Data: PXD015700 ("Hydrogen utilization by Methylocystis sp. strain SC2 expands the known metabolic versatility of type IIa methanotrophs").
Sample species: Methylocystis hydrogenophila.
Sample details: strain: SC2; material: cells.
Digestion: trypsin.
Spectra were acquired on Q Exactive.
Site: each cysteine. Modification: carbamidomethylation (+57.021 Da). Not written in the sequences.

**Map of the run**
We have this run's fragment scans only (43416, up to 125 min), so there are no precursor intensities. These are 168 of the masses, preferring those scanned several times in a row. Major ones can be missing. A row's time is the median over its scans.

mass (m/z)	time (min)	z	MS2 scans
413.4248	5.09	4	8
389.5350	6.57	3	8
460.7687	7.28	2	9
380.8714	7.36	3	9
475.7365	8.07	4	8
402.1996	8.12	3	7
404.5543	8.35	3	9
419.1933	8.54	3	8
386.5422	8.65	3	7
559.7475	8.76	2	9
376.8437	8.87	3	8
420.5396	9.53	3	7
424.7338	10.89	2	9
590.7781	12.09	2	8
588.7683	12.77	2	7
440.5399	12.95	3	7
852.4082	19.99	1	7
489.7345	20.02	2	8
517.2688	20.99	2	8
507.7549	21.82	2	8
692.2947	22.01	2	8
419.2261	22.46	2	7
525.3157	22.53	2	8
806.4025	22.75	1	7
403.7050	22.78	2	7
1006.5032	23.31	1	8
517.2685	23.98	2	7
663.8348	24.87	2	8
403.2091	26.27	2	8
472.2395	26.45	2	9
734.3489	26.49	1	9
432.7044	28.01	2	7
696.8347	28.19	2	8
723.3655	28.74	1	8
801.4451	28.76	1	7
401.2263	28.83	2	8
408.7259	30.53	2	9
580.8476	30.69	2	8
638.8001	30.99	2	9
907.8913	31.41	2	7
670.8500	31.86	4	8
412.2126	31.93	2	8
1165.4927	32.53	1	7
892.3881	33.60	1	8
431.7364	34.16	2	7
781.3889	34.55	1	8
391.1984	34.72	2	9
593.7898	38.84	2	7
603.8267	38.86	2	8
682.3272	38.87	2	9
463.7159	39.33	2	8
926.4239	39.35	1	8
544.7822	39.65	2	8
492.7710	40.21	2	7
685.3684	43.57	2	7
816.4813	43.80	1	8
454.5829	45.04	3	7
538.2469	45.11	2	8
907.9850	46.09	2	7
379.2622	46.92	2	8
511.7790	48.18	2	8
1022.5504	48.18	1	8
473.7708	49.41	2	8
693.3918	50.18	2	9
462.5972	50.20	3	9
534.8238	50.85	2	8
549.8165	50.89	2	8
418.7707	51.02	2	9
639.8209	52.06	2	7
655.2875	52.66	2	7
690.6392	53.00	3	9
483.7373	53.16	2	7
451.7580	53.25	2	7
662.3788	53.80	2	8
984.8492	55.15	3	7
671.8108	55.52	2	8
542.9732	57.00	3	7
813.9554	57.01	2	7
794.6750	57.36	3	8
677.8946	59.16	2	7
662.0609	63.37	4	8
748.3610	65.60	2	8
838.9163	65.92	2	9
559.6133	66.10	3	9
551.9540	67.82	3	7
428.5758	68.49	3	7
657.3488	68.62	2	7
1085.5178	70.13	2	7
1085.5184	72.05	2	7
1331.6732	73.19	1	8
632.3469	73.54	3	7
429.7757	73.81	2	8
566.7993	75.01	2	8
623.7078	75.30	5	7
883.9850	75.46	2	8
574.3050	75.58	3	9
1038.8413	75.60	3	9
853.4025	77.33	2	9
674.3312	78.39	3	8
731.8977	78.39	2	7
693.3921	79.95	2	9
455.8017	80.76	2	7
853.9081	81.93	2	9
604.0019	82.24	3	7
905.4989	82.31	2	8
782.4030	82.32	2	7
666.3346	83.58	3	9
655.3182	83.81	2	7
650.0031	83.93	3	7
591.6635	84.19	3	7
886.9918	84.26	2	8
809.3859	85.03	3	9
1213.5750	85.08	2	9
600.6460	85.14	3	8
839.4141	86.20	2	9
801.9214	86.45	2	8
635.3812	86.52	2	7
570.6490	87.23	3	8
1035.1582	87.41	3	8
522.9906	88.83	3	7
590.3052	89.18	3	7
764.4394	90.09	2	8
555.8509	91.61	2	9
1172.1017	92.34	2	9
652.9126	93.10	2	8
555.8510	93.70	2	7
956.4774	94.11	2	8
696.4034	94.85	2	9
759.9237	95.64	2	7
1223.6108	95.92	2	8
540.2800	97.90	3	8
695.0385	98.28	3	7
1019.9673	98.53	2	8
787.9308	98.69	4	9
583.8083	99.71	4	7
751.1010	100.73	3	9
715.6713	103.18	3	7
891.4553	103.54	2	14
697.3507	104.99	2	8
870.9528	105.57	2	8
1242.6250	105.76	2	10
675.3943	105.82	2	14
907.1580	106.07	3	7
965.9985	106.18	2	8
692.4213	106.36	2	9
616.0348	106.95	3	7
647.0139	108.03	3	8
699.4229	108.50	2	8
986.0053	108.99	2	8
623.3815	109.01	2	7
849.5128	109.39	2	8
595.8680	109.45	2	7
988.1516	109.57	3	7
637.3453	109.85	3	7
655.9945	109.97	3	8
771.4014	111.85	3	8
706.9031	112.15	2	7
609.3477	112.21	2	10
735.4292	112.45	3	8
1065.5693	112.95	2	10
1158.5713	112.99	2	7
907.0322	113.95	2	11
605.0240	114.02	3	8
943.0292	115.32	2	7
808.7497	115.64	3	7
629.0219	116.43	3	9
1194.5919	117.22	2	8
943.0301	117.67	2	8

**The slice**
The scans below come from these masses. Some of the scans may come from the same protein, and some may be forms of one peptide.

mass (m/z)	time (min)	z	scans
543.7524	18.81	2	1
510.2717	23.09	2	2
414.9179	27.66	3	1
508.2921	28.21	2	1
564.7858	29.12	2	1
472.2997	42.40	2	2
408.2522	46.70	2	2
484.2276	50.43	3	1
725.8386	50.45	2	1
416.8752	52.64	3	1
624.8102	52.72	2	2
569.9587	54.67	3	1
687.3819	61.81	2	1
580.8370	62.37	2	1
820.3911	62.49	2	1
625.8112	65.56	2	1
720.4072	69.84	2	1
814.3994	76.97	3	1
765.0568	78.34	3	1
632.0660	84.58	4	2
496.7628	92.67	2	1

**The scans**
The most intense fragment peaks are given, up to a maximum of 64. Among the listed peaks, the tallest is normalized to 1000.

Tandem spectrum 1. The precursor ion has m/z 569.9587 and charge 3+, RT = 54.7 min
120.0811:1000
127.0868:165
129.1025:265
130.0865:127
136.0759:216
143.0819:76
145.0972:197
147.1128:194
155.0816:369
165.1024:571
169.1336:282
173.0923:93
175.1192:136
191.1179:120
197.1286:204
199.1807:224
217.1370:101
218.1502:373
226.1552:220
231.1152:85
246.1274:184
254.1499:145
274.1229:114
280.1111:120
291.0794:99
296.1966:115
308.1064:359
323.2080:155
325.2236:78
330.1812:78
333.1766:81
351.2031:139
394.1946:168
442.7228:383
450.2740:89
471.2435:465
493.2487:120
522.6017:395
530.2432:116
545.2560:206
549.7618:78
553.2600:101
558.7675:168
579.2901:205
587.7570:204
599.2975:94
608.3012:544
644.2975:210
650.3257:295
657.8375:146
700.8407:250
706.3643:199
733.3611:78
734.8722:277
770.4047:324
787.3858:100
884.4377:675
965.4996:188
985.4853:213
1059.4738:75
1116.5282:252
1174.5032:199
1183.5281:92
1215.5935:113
Ions assigned:
mz,ion
120.0811,imm(F)
884.4377,y8
608.3012,y11^2
522.6017,y15^3
442.7228,y8^2
650.3257,y6
734.8722,y14^2
1116.5282,y10
985.4853,y9
579.2901,y5
706.3643,y13^2
394.1946,y7^2
558.7675,y10^2
657.8375,y12^2
254.1499,int. GPV
351.2031,int. PGPV
175.1192,y1
493.2487,y9^2
296.1966,int. PVV
1215.5935,y11
787.3858,y7
599.2975,y11-H2O^2
450.2740,int. PGPVV
549.7618,y10-H2O^2
143.0819,b2
ID: AAPGPVVMTPHAGEFAR
Confidence: 99%

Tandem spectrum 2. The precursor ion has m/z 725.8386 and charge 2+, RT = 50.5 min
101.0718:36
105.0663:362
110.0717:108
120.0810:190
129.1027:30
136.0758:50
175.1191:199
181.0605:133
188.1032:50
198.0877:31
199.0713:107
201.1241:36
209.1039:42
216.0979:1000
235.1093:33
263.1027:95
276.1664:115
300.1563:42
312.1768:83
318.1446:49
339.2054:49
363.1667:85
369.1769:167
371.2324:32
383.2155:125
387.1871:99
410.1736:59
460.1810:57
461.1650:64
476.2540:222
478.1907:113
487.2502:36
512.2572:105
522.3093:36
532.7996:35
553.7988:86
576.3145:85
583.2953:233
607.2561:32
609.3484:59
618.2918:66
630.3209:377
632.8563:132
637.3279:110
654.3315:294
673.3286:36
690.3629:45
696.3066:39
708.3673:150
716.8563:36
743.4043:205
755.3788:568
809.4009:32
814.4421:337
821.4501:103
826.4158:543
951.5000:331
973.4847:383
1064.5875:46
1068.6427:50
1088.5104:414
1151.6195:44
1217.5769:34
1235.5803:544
Ions assigned:
mz,ion
216.0979,b2
755.3788,y7
1235.5803,y11
826.4158,y8
1088.5104,y10
973.4847,y9
654.3315,y6
583.2953,y5
175.1191,y1
120.0810,imm(F)
383.2155,y3
478.1907,b4
110.0717,imm(H)
199.0713,b2-NH3
512.2572,y4
263.1027,int. FD
363.1667,b3
312.1768,y2
618.2918,y11^2
461.1650,b4-NH3
410.1736,int. FDF
460.1810,b4-H2O
188.1032,a2
209.1039,int. AH
101.0718,imm(Q)
487.2502,y9^2
1217.5769,y11-H2O
235.1093,int. FD-CO
607.2561,b5-H2O
198.0877,b2-H2O
ID: SQFDFATAAEAHR
Confidence: 99%

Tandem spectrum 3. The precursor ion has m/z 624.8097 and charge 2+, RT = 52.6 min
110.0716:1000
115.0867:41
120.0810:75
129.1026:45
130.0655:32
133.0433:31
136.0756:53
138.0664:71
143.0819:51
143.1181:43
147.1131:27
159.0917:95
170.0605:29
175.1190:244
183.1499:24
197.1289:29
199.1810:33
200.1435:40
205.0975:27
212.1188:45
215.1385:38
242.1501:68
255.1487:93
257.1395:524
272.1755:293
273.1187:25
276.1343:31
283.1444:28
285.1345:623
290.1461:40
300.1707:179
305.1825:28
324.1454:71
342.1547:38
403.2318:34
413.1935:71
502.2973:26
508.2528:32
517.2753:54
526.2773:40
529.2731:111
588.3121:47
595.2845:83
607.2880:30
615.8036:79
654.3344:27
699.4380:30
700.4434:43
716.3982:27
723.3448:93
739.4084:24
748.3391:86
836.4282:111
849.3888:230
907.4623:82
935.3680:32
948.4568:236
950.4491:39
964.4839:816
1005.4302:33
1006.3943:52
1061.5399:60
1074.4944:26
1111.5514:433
Ions assigned:
mz,ion
110.0716,imm(H)
964.4839,y9
285.1345,b2
257.1395,a2
1111.5514,y10
175.1190,y1
836.4282,y7
723.3448,y6
595.2845,y5
907.4623,y8
615.8036,prec-H2O^2
120.0810,imm(F)
413.1935,b4
324.1454,b3-H2O
242.1501,int. LQ
290.1461,y2
526.2773,b5
342.1547,b3
508.2528,y4
276.1343,int. FGA
205.0975,int. FG
654.3344,b6
1074.4944,b10
273.1187,y2-NH3
ID: HFGALQSAFDR
Confidence: 99%

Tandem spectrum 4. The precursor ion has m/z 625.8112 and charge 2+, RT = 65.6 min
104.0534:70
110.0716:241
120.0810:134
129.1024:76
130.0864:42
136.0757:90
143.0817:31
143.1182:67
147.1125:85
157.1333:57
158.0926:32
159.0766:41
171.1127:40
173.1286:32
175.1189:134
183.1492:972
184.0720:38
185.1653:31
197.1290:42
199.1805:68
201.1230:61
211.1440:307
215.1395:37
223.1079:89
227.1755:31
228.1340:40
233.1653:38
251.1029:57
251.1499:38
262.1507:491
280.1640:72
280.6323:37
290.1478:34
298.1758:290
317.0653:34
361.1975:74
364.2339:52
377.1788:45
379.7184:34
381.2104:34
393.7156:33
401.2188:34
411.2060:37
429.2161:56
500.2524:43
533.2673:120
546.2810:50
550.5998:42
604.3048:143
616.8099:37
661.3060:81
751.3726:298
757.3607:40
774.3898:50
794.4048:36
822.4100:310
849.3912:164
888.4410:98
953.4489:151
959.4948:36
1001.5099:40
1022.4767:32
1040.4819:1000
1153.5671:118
Ions assigned:
mz,ion
1040.4819,y10
183.1492,a2
262.1507,y2
822.4100,y8
211.1440,b2
751.3726,y7
298.1758,b3
953.4489,y9
604.3048,y6
175.1189,y1
120.0810,imm(F)
533.2673,y5
1153.5671,y11
280.1640,b3-H2O
104.0534,imm(M)
201.1230,int. IS
429.2161,b4
377.1788,y3
500.2524,b5
228.1340,int. AGV
616.8099,prec-H2O^2
411.2060,b4-H2O
401.2188,a4
290.1478,int. AFA
1022.4767,y10-H2O
173.1286,int. IS-CO
158.0926,y1-NH3
ID: PISMAFAGVDSR
Confidence: 99%

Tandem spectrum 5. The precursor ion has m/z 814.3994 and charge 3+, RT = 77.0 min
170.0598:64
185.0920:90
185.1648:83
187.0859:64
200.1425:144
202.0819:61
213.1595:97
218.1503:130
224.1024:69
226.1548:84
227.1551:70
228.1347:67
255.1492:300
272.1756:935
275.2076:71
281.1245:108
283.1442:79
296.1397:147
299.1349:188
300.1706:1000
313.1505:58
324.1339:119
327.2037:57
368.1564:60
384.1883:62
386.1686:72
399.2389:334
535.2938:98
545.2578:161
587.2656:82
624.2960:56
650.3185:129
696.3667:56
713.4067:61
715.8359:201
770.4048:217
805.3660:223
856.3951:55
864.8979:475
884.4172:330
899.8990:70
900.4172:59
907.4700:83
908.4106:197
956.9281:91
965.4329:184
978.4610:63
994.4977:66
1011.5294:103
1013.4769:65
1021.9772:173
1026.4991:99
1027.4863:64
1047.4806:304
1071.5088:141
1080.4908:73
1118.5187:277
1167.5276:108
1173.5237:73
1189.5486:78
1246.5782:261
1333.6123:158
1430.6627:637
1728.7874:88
Ions assigned:
mz,ion
300.1706,b2
272.1756,a2
1430.6627,y13
864.8979,y16^2
399.2389,b3
884.4172,y7
1047.4806,y8
1118.5187,y9
1246.5782,y11
715.8359,y13^2
908.4106,y17^2
299.1349,int. NSP
965.4329,y18^2
1021.9772,y19^2
1333.6123,y12
1071.5088,y20^2
281.1245,int. NSP-H2O
1011.5294,b9
213.1595,int. LV
956.9281,y18-NH3^2
185.0920,int. SP
1728.7874,y16
185.1648,int. LV-CO
1189.5486,y10
386.1686,int. NSPS
275.2076,y2
899.8990,y17-NH3^2
228.1347,int. LN
994.4977,b9-NH3
384.1883,int. PSGAA
202.0819,int. NS
313.1505,int. PSGA
327.2037,int. VLN
696.3667,b6-NH3
ID: WLVLNSPSNPSGAAYAFDEM(ox)KK
Confidence: 99%

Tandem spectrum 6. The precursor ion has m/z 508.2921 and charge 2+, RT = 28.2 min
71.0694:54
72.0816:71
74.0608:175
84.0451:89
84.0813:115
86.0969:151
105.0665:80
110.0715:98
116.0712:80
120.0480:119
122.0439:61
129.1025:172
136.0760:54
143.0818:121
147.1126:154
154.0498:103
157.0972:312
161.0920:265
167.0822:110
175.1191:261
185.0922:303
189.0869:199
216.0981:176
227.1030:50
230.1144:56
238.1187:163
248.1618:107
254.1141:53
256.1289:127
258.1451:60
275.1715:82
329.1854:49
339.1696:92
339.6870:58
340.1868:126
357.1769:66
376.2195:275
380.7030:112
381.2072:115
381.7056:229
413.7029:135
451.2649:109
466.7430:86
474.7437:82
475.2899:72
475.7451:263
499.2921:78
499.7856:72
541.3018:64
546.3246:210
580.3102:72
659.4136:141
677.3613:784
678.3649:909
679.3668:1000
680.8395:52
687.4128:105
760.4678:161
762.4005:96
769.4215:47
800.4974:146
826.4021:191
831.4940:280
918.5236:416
Ions assigned:
mz,ion
918.5236,y9
157.0972,a2
185.0922,b2
831.4940,y8
376.2195,y3
546.3246,y5
74.0608,imm(T)
129.1025,y1-H2O
238.1187,b3-H2O
147.1126,y1
86.0969,imm(L/I)
659.4136,y6
256.1289,b3
84.0813,imm(K-NH3)
167.0822,b2-H2O
339.1696,b4-H2O
84.0451,imm(Q-NH3)
275.1715,y2
499.2921,prec-H2O^2
499.7856,prec-NH3^2
475.2899,y4
72.0816,imm(V)
357.1769,b4
541.3018,b6
258.1451,y2-NH3
ID: PSATIAVTQK
Confidence: 99%

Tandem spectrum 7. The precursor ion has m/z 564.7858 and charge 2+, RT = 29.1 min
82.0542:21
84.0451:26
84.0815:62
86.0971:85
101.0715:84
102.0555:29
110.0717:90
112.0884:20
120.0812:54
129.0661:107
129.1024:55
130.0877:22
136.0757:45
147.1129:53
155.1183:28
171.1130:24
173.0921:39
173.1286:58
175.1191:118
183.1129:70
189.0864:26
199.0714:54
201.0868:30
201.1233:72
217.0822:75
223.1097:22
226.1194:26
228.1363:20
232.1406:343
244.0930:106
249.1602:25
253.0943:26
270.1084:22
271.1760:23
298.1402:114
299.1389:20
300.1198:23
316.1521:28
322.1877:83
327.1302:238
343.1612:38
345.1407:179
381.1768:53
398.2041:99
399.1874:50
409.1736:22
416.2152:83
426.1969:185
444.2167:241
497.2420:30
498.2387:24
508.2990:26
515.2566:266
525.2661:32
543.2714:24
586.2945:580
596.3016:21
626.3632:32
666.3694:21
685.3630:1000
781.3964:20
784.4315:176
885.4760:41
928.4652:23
Ions assigned:
mz,ion
586.2945,y6
232.1406,y2
515.2566,y5
327.1302,b4-H2O
426.1969,b5-H2O
345.1407,b4
784.4315,y8
175.1191,y1
298.1402,int. DTV-H2O
129.0661,b2
244.0930,b3
101.0715,a2
217.0822,int. DT
201.1233,int. TV
183.1129,int. TV-H2O
173.1286,int. TV-CO
199.0714,int. DT-H2O
885.4760,y9
525.2661,b6-H2O
497.2420,y5-H2O
316.1521,int. DTV
189.0864,int. DT-CO
171.1130,int. VA
270.1084,int. PDG
596.3016,b7-H2O
112.0884,imm(R-NH3)
ID: GADTVVAAPDGR
Confidence: 99%

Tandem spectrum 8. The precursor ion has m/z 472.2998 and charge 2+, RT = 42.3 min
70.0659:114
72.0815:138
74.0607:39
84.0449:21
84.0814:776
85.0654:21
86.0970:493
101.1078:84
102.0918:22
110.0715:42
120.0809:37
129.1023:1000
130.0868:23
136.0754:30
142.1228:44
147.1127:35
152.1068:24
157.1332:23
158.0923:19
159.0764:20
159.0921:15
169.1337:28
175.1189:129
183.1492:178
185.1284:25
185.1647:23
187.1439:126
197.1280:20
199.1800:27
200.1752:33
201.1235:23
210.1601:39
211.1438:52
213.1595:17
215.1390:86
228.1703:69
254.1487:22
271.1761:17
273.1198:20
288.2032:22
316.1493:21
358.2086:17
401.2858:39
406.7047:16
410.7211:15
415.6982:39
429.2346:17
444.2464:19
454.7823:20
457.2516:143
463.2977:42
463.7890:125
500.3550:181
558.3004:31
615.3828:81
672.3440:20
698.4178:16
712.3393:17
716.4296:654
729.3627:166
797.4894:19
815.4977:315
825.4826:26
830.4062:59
Ions assigned:
mz,ion
84.0814,imm(K-NH3)
716.4296,y6
86.0970,imm(L/I)
815.4977,y7
500.3550,y4
72.0815,imm(V)
175.1189,y1
463.7890,prec-NH3^2
101.1078,a1
615.3828,y5
228.1703,b2
211.1438,b2-NH3
463.2977,prec-H2O^2
210.1601,b2-H2O
401.2858,y3
74.0607,imm(T)
200.1752,a2
185.1647,int. VL-CO
201.1235,int. VT
288.2032,y2
316.1493,int. VTD
158.0923,y1-NH3
444.2464,b4
797.4894,y7-H2O
429.2346,int. TDVL
271.1761,y2-NH3
213.1595,int. VL
698.4178,y6-H2O
ID: KVTDVLLR
Confidence: 99%

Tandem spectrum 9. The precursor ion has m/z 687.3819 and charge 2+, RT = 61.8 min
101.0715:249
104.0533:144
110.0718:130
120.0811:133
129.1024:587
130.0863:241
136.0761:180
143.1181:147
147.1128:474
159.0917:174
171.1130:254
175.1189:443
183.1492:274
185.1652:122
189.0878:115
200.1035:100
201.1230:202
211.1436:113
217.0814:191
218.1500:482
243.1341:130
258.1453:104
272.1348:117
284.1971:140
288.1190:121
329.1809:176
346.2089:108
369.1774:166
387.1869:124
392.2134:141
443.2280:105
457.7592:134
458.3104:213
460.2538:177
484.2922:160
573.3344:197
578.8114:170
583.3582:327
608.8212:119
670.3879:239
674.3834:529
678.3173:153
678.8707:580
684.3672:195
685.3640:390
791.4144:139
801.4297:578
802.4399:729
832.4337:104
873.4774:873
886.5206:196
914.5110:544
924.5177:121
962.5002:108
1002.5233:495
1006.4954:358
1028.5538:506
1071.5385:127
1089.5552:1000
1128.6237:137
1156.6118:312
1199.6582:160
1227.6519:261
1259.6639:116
Ions assigned:
mz,ion
129.1024,y1-H2O
678.8707,prec-NH3^2
801.4297,b7
914.5110,b8
1028.5538,b9
218.1500,y2
147.1128,y1
583.3582,b5
1156.6118,b10
1227.6519,b11
101.0715,imm(Q)
130.0863,y1-NH3
670.3879,b6
201.1230,y2-NH3
573.3344,y5
886.5206,a8
460.2538,y4
329.1809,y3-NH3
578.8114,b10^2
1199.6582,y11-H2O
484.2922,b4
104.0533,imm(M)
392.2134,b7-H2O^2
791.4144,y7
1128.6237,a10
457.7592,b8^2
272.1348,b2
346.2089,y3
443.2280,y4-NH3
200.1035,int. QA
ID: RDLVVSMLNQAK
Confidence: 99%
Probable co-eluting peptide: LGISEAQTDALVR, charge 2, m/z 686.87; its peaks: b2 171.1130, y1 175.1189, b3 284.1971, y4 458.3104, y6 674.3834, y7 802.4399, y8 873.4774, y9 1002.5233, y10 1089.5552, y12 1259.6639

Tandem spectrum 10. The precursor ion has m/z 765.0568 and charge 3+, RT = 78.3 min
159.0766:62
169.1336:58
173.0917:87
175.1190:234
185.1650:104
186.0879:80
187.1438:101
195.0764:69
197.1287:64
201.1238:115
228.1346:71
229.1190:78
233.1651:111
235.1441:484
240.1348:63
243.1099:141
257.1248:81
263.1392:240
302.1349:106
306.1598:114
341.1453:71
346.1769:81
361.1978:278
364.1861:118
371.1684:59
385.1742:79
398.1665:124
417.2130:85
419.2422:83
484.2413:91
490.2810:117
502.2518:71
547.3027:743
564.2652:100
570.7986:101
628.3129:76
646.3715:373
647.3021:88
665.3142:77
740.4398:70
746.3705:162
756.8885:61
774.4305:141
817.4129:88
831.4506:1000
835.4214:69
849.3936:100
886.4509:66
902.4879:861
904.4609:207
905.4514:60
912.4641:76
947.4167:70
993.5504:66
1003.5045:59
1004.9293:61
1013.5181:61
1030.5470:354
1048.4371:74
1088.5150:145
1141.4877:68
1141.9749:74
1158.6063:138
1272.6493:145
Ions assigned:
mz,ion
831.4506,y8
902.4879,y9
547.3027,y5
235.1441,a2
646.3715,y6
1030.5470,y10
263.1392,b2
175.1190,y1
746.3705,b7-H2O
1272.6493,y12
243.1099,int. NQ
774.4305,y7
1158.6063,y11
364.1861,b3
490.2810,y4
201.1238,int. VT
306.1598,y2
302.1349,int. TAE
564.2652,b5
647.3021,b6-H2O
817.4129,b8-H2O
173.0917,int. TA
417.2130,b4-H2O
419.2422,y3
257.1248,int. QQ
346.1769,b3-H2O
186.0879,int. GQ
665.3142,b6
628.3129,y12-NH3^2
228.1346,int. QV
835.4214,b8
159.0766,int. AS
756.8885,y15-NH3^2
1013.5181,y10-NH3
371.1684,int. NQQ
1003.5045,b10-H2O
ID: YVTAETVASVNQQAGQVGALMR
Confidence: 99%

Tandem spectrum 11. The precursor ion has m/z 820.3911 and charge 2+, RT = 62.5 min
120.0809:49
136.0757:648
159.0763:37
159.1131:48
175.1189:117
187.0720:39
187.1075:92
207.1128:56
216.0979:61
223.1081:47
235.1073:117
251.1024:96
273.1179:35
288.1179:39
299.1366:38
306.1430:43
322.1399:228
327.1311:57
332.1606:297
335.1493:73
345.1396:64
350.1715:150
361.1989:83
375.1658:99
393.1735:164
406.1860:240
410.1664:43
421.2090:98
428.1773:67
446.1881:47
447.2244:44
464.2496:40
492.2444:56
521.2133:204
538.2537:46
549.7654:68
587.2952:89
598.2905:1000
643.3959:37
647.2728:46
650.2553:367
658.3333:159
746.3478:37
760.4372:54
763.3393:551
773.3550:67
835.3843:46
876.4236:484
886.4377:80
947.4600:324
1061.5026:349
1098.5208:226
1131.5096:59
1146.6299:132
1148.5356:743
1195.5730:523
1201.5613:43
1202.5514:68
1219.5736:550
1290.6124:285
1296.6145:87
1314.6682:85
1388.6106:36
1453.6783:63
Ions assigned:
mz,ion
1148.5356,y10
136.0757,imm(Y)
763.3393,y6
1219.5736,y11
876.4236,y7
650.2553,y5
1061.5026,y9
947.4600,y8
332.1606,b3-H2O
1290.6124,y12
406.1860,y3
322.1399,int. SYA
521.2133,y4
393.1735,int. SYAA
350.1715,b3
235.1073,int. YA
175.1189,y1
421.2090,b4
251.1024,int. SY
187.1075,b2
335.1493,y2
1202.5514,y11-NH3
1453.6783,y13
1131.5096,y10-NH3
207.1128,int. YA-CO
492.2444,b5
159.1131,a2
223.1081,int. SY-CO
1201.5613,y11-H2O
306.1430,int. YAA
464.2496,a5
187.0720,int. DA
159.0763,int. AS
746.3478,b8-H2O
273.1179,int. ASN
ID: VSYAASNALLEDACR
Confidence: 99%

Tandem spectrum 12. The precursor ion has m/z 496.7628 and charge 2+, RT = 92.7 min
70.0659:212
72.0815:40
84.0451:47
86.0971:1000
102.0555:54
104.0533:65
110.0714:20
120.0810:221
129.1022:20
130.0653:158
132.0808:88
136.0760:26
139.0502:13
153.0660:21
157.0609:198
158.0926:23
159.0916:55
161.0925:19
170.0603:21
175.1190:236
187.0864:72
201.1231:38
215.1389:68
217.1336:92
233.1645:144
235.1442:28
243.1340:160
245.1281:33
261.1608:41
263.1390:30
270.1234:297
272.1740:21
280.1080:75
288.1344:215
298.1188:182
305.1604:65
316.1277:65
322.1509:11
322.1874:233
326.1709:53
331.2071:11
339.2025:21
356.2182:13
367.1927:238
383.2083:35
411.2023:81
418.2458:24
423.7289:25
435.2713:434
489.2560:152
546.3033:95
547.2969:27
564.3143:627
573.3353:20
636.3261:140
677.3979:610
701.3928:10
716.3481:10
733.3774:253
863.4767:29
Ions assigned:
mz,ion
86.0971,imm(L/I)
564.3143,y4
677.3979,y5
435.2713,y3
175.1190,y1
322.1874,y2
120.0810,imm(F)
288.1344,a2
298.1188,b2-H2O
243.1340,int. LE
233.1645,int. LF-CO
546.3033,y4-H2O
411.2023,b3-H2O
215.1389,int. LE-CO
305.1604,y2-NH3
316.1277,b2
159.0916,imm(W)
102.0555,a1
84.0451,imm(E-H2O)
261.1608,int. LF
863.4767,y6
423.7289,y6-NH3^2
418.2458,y3-NH3
158.0926,y1-NH3
339.2025,y5^2
356.2182,int. LEL
ID: EWLELFR
Confidence: 99%

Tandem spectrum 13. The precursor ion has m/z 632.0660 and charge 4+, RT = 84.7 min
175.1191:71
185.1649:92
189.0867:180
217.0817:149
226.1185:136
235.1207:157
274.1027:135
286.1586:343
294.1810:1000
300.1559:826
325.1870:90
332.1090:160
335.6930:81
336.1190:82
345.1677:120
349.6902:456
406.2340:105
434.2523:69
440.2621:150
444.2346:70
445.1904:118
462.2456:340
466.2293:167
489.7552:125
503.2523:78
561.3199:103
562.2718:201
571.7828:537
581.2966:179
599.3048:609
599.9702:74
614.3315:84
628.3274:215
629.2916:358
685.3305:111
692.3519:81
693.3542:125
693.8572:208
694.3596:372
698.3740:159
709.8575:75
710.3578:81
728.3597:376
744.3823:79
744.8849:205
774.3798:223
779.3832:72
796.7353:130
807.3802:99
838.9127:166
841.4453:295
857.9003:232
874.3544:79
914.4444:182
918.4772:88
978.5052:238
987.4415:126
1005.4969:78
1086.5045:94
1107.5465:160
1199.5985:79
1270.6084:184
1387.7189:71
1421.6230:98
Ions assigned:
mz,ion
294.1810,y2
300.1559,b5^2
599.3048,b5
571.7828,b10^2
349.6902,b6^2
728.3597,y6
629.2916,y5
462.2456,b4
841.4453,y7
978.5052,y8
857.9003,y14^2
774.3798,b13^2
628.3274,b11^2
562.2718,b14^3
1270.6084,y10
914.4444,y15^2
189.0867,int. TD-CO
581.2966,b5-H2O
466.2293,y4
332.1090,int. TDD
1107.5465,y9
698.3740,b6
235.1207,b2
217.0817,int. TD
226.1185,int. PQ
796.7353,y20^3
489.7552,y8^2
345.1677,b3-H2O
445.1904,int. LTDD
406.2340,b7^2
807.3802,y13^2
325.1870,int. PQV
336.1190,int. YGD
710.3578,y6-H2O
692.3519,y11^2
709.8575,b12^2
599.9702,b15^3
444.2346,b4-H2O
434.2523,a4
ID: HPQVHVLTDDIYEHLVYGDFK
Confidence: 99%

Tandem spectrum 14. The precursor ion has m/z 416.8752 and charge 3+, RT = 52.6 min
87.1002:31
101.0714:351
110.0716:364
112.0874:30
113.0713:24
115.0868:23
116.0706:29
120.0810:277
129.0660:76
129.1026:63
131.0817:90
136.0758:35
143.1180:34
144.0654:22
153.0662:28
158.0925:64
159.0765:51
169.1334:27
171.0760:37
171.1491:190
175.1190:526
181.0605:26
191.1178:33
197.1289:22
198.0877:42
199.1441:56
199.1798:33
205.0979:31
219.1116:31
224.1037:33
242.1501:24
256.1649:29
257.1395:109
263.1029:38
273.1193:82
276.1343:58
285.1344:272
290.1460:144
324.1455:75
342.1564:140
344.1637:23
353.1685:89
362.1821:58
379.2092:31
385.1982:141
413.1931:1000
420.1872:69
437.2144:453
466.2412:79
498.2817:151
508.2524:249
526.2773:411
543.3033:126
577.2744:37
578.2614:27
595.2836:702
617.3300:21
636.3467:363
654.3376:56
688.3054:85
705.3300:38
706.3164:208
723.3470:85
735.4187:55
The same neutral mass as scan 3, in a different charge state and at about the same time. The peaks in common include that scan's b4, b5, b6, y1, y2, y4, y5 and y6.
Ions assigned:
mz,ion
413.1931,b4
595.2836,y5
175.1190,y1
437.2144,y3
526.2773,b5
110.0716,imm(H)
101.0714,imm(Q)
120.0810,imm(F)
285.1344,b2
508.2524,y4
706.3164,y6-NH3
498.2817,a5
290.1460,y2
385.1982,a4
342.1564,b3
257.1395,a2
131.0817,int. SA-CO
353.1685,y6-H2O^2
723.3470,y6
273.1193,y2-NH3
129.0660,int. GA
324.1455,b3-H2O
420.1872,y3-NH3
158.0925,y1-NH3
276.1343,int. FGA
362.1821,b7-H2O^2
654.3376,b6
159.0765,int. SA
705.3300,y6-H2O
263.1029,int. FD
577.2744,y5-H2O
205.0979,int. FG
219.1116,y3^2
112.0874,imm(R-NH3)
578.2614,y5-NH3
242.1501,int. LQ
ID: HFGALQSAFDR
Confidence: 99%
Probable co-eluting peptide: VVGLFSGR, charge 2, m/z 417.74; its peaks: b2 199.1441, b3 256.1649, y4 466.2412, y6 636.3467, y7 735.4187

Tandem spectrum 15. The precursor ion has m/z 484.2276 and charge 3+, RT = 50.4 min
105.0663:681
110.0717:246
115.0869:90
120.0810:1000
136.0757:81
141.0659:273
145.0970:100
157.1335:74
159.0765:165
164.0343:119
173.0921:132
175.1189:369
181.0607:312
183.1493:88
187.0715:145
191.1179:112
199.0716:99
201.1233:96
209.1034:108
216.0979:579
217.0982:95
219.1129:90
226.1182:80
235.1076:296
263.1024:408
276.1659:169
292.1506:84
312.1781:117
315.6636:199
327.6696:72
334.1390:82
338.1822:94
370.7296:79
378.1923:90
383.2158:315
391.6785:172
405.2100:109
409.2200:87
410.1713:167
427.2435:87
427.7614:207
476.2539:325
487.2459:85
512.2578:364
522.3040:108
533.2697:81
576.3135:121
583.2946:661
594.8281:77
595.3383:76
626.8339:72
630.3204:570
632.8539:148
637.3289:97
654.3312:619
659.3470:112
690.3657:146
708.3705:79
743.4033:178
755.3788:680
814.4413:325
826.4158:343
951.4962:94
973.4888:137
Same neutral mass as scan 2, at another charge and at about the same time. Recurring here: that scan's y3, y4, y5, y6, y7, y8, y9 and y9^2.
Ions assigned:
mz,ion
120.0810,imm(F)
755.3788,y7
583.2946,y5
654.3312,y6
216.0979,b2
263.1024,int. FD
175.1189,y1
512.2578,y4
826.4158,y8
383.2158,y3
235.1076,int. FD-CO
110.0717,imm(H)
410.1713,int. FDF
973.4888,y9
173.0921,int. AT
312.1781,y2
191.1179,int. FA-CO
209.1034,int. AH
145.0970,int. AT-CO
199.0716,b2-NH3
378.1923,y7^2
219.1129,int. FA
487.2459,y9^2
292.1506,y5^2
334.1390,int. DFA
327.6696,y6^2
ID: SQFDFATAAEAHR
Confidence: 99%

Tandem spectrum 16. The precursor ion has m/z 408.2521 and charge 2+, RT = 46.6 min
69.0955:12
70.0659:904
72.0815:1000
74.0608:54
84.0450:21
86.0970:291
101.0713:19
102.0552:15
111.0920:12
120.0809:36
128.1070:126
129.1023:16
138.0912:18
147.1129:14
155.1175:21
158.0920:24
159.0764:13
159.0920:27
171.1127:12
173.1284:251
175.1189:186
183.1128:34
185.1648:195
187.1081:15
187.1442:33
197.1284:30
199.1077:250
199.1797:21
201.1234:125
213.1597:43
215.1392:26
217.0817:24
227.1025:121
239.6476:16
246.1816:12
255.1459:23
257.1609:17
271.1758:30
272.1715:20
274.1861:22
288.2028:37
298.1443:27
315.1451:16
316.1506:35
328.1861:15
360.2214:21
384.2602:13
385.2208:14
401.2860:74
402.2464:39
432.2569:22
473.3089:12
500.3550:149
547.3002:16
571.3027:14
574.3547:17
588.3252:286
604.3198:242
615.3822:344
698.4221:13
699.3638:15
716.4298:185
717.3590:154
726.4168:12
Compared with scan 8, this peptide measures about 128.10 Da lighter. Recurring here: scan 8's y1, y2, y3, y4, y5 and y6. Moved by the same mass: that scan's b4 to 316.1506 (b3 here).
Ions assigned:
mz,ion
72.0815,imm(V)
615.3822,y5
86.0970,imm(L/I)
173.1284,a2
185.1648,int. VL-CO
175.1189,y1
716.4298,y6
500.3550,y4
201.1234,b2
401.2860,y3
74.0608,imm(T)
213.1597,int. VL
288.2028,y2
316.1506,b3
183.1128,b2-H2O
271.1758,y2-NH3
217.0817,int. TD
158.0920,y1-NH3
328.1861,int. DVL
384.2602,y3-NH3
698.4221,y6-H2O
ID: VTDVLLR
Confidence: 99%

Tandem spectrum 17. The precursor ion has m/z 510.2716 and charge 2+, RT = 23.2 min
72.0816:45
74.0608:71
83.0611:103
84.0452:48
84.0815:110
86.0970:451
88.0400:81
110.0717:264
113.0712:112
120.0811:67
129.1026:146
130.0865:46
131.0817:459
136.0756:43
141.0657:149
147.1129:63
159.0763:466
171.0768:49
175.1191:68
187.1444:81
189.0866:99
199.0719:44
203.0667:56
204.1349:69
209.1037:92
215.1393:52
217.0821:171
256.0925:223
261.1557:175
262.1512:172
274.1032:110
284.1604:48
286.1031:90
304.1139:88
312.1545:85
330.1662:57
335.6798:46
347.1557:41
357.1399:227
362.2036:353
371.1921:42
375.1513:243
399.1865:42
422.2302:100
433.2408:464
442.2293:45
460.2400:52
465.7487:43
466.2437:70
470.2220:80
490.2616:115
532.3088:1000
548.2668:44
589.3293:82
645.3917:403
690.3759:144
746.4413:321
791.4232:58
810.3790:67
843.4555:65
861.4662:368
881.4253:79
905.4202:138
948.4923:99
Ions assigned:
mz,ion
532.3088,y6
159.0763,b2
433.2408,y5
131.0817,a2
86.0970,imm(L/I)
645.3917,y7
861.4662,y9
362.2036,y4
746.4413,y8
375.1513,b4
357.1399,b4-H2O
256.0925,b3-H2O
261.1557,y3
217.0821,int. DT
141.0657,b2-H2O
129.1026,y1-H2O
84.0815,imm(K-NH3)
274.1032,b3
422.2302,y9-H2O^2
948.4923,y10
189.0866,int. DT-CO
286.1031,int. SDT-H2O
304.1139,int. SDT
312.1545,int. DTI-H2O
187.1444,int. TI-CO
88.0400,imm(D)
470.2220,b5-H2O
74.0608,imm(T)
466.2437,y10-NH3^2
204.1349,y2
843.4555,y9-H2O
147.1129,y1
330.1662,int. DTI
203.0667,int. SD
215.1393,int. TI
130.0865,y1-NH3
72.0816,imm(V)
199.0719,int. DT-H2O
465.7487,y10-H2O^2
347.1557,a4
ID: ASDTIVATGGK
Confidence: 99%

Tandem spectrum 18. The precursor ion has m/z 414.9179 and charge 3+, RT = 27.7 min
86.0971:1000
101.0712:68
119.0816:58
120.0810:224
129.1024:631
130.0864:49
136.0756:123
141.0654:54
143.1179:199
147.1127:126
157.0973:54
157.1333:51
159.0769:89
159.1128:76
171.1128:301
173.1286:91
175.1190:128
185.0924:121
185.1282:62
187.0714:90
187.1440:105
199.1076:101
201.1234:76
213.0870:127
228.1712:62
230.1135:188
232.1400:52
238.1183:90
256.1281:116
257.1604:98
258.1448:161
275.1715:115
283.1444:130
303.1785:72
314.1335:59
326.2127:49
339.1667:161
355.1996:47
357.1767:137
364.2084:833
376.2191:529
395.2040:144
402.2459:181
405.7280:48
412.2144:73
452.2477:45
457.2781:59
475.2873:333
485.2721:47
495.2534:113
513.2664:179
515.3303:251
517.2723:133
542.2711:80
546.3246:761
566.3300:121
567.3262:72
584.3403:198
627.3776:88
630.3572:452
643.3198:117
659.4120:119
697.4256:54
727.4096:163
Against scan 6, this peptide measures about 227.16 Da heavier. Recurring here: that scan's y1, y2, y3, y4, y5 and y6. Moved by the same mass: scan 6's b4 to 584.3403 (b6 here).
Ions assigned:
mz,ion
86.0971,imm(L/I)
546.3246,y5
129.1024,y1-H2O
376.2191,y3
475.2873,y4
584.3403,b6
258.1448,y2-NH3
357.1767,int. PSAT
147.1127,y1
566.3300,b6-H2O
659.4120,y6
256.1281,int. PSA
275.1715,y2
257.1604,y2-H2O
238.1183,int. PSA-H2O
101.0712,imm(Q)
228.1712,b2
457.2781,y4-H2O
697.4256,b7
130.0864,y1-NH3
ID: VKPSATIAVTQK
Confidence: 99%
Probable co-eluting peptide: TPDLVQR, charge 2, m/z 414.73; its peaks: y1 175.1190, b2 199.1076, y2 303.1785, b3 314.1335, y3 402.2459, y4 515.3303, y5 630.3572, y6 727.4096

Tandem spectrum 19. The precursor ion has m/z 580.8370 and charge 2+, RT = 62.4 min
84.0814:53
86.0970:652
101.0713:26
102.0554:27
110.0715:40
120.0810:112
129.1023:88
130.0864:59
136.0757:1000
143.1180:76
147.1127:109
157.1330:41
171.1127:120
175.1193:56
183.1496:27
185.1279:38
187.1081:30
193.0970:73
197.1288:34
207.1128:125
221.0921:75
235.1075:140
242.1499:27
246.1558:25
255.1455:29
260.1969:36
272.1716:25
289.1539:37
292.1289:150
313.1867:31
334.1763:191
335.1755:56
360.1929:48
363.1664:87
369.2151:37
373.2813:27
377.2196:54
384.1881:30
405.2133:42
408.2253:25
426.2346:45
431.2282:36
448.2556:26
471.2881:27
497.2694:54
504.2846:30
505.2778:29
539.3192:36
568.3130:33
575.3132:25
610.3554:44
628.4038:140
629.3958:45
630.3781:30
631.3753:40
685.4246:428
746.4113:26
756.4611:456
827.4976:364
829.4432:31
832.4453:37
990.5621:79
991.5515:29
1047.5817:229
Ions assigned:
mz,ion
136.0757,imm(Y)
86.0970,imm(L/I)
756.4611,y8
685.4246,y7
827.4976,y9
1047.5817,y11
334.1763,b3
292.1289,int. GYA
628.4038,y6
235.1075,int. YA
207.1128,int. YA-CO
171.1127,b2
147.1127,y1
129.1023,y1-H2O
363.1664,int. GYAA
990.5621,y10
143.1180,a2
221.0921,int. GY
193.0970,int. GY-CO
130.0864,y1-NH3
377.2196,a4
84.0814,imm(K-NH3)
405.2133,b4
157.1330,int. AL-CO
185.1279,int. AL
369.2151,int. PSAL
260.1969,y2
373.2813,y3
ID: IGYAAGPSALIK
Confidence: 99%

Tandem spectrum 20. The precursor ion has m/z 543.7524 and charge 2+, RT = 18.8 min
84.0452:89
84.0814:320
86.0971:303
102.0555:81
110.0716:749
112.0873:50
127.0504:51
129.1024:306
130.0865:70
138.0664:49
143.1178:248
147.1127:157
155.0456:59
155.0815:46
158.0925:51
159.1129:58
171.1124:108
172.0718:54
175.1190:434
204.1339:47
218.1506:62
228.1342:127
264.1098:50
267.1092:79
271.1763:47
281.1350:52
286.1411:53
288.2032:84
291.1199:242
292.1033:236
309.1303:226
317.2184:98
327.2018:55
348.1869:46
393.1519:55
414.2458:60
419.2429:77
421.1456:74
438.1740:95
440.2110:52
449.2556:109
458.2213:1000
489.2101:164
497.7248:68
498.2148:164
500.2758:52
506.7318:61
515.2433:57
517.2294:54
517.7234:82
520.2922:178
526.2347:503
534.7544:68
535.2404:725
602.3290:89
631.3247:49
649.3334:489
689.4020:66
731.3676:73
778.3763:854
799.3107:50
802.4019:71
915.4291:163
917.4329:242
Ions assigned:
mz,ion
458.2213,y7^2
778.3763,y6
110.0716,imm(H)
535.2404,prec-NH3^2
649.3334,y5
175.1190,y1
86.0971,imm(L/I)
291.1199,b3-H2O
292.1033,b3-NH3
309.1303,b3
520.2922,y4
915.4291,y7
438.1740,b4
84.0452,imm(E-H2O)
288.2032,y2
102.0555,imm(E)
267.1092,int. HE
419.2429,y3
421.1456,b4-NH3
506.7318,y8-NH3^2
155.0456,b2-NH3
515.2433,y8^2
172.0718,b2
281.1350,a3
158.0925,y1-NH3
799.3107,b7
112.0873,imm(R-NH3)
631.3247,y5-H2O
271.1763,y2-NH3
ID: GNHEETMLR
Confidence: 99%

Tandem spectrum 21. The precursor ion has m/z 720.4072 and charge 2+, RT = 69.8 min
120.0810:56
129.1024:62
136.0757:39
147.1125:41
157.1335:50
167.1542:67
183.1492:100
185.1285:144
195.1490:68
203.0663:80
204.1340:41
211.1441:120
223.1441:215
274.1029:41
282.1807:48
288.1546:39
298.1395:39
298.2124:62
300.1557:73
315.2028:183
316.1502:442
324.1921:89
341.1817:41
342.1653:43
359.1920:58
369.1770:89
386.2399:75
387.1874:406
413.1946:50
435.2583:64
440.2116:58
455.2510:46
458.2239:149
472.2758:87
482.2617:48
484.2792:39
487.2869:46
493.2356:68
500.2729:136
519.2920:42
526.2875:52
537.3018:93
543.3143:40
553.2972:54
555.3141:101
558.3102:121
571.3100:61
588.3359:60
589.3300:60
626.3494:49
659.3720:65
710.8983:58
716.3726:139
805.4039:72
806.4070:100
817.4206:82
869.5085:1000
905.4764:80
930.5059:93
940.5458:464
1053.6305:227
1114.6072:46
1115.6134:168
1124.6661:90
Ions assigned:
mz,ion
869.5085,y9
940.5458,y10
316.1502,b3
387.1874,b4
1053.6305,y11
315.2028,y3
185.1285,int. LA
500.2729,b5
211.1441,int. PL
555.3141,int. PLATTA
183.1492,int. PL-CO
1124.6661,y12
369.1770,b4-H2O
472.2758,a5
203.0663,b2
386.2399,y4
300.1557,int. DLA
659.3720,y7
435.2583,y9^2
129.1024,y1-H2O
298.2124,int. LAL
571.3100,b6
588.3359,y6
359.1920,a4
553.2972,b6-H2O
157.1335,int. LA-CO
482.2617,b5-H2O
282.1807,int. LAP
487.2869,y5
341.1817,int. TAPA
147.1125,y1
543.3143,a6
298.1395,b3-H2O
288.1546,a3
484.2792,int. PLATT
ID: SDLALAPLATTAPAK
Confidence: 99%

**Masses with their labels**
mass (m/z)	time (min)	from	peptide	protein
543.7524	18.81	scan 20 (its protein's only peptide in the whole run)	GNHEETMLR	Serine/threonine protein phosphatase (A0A3G8M3T2) (rests on one peptide)
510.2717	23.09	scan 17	ASDTIVATGGK	Aminotransferase (A0A3G8M4Z8)
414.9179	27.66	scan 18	VKPSATIAVTQK	Aminotransferase (A0A3G8M4Z8)
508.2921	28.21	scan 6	PSATIAVTQK	Aminotransferase (A0A3G8M4Z8)
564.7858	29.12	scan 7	GADTVVAAPDGR	nnrD
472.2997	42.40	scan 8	KVTDVLLR	Aminotransferase (A0A3G8M4Z8)
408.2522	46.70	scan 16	VTDVLLR	Aminotransferase (A0A3G8M4Z8)
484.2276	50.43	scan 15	SQFDFATAAEAHR	DUF3526 domain-containing protein (A0A3G8M9Y6)
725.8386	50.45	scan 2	SQFDFATAAEAHR	DUF3526 domain-containing protein (A0A3G8M9Y6)
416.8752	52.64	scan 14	HFGALQSAFDR	DUF3526 domain-containing protein (A0A3G8M9Y6)
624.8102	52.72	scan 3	HFGALQSAFDR	DUF3526 domain-containing protein (A0A3G8M9Y6)
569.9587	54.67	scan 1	AAPGPVVMTPHAGEFAR	nnrD
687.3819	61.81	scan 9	RDLVVSMLNQAK	Aminotransferase (A0A3G8M4Z8)
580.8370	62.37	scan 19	IGYAAGPSALIK	Aminotransferase (A0A3G8M4Z8)
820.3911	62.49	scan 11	VSYAASNALLEDACR	Aminotransferase (A0A3G8M4Z8)
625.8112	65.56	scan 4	PISMAFAGVDSR	DUF3526 domain-containing protein (A0A3G8M9Y6)
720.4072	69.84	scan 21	SDLALAPLATTAPAK	DUF3526 domain-containing protein (A0A3G8M9Y6)
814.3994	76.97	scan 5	WLVLNSPSNPSGAAYAFDEM(ox)KK	Aminotransferase (A0A3G8M4Z8)
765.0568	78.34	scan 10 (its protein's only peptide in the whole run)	YVTAETVASVNQQAGQVGALMR	Secreted protein (A0ABX6EIV1) (rests on one peptide)
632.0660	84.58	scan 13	HPQVHVLTDDIYEHLVYGDFK	Aminotransferase (A0A3G8M4Z8)
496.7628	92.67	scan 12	EWLELFR	DUF3526 domain-containing protein (A0A3G8M9Y6)

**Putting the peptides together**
- Scans 1 and 7: 2 peptides of Bifunctional NAD(P)H-hydrate repair enzyme (nnrD, A0A3G8M5Z7, Methylocystis rosea). These scans cover residues 374-390 and 423-434 of its 512 residues.
- Scans 2, 3, 4, 12, 14, 15 and 21: 5 peptides of DUF3526 domain-containing protein (EHO51_15515, A0A3G8M9Y6, Methylocystis rosea). These scans cover residues 2-16, 29-35, 364-374 and 393-417 of its 492 residues.
- Scans 5, 6, 8, 9, 11, 13, 16, 17, 18 and 19: 10 peptides of Aminotransferase (EHO51_08570, A0A3G8M4Z8, Methylocystis rosea). These scans cover residues 11-22, 91-101, 167-216, 248-259, 302-313 and 376-390 of its 400 residues.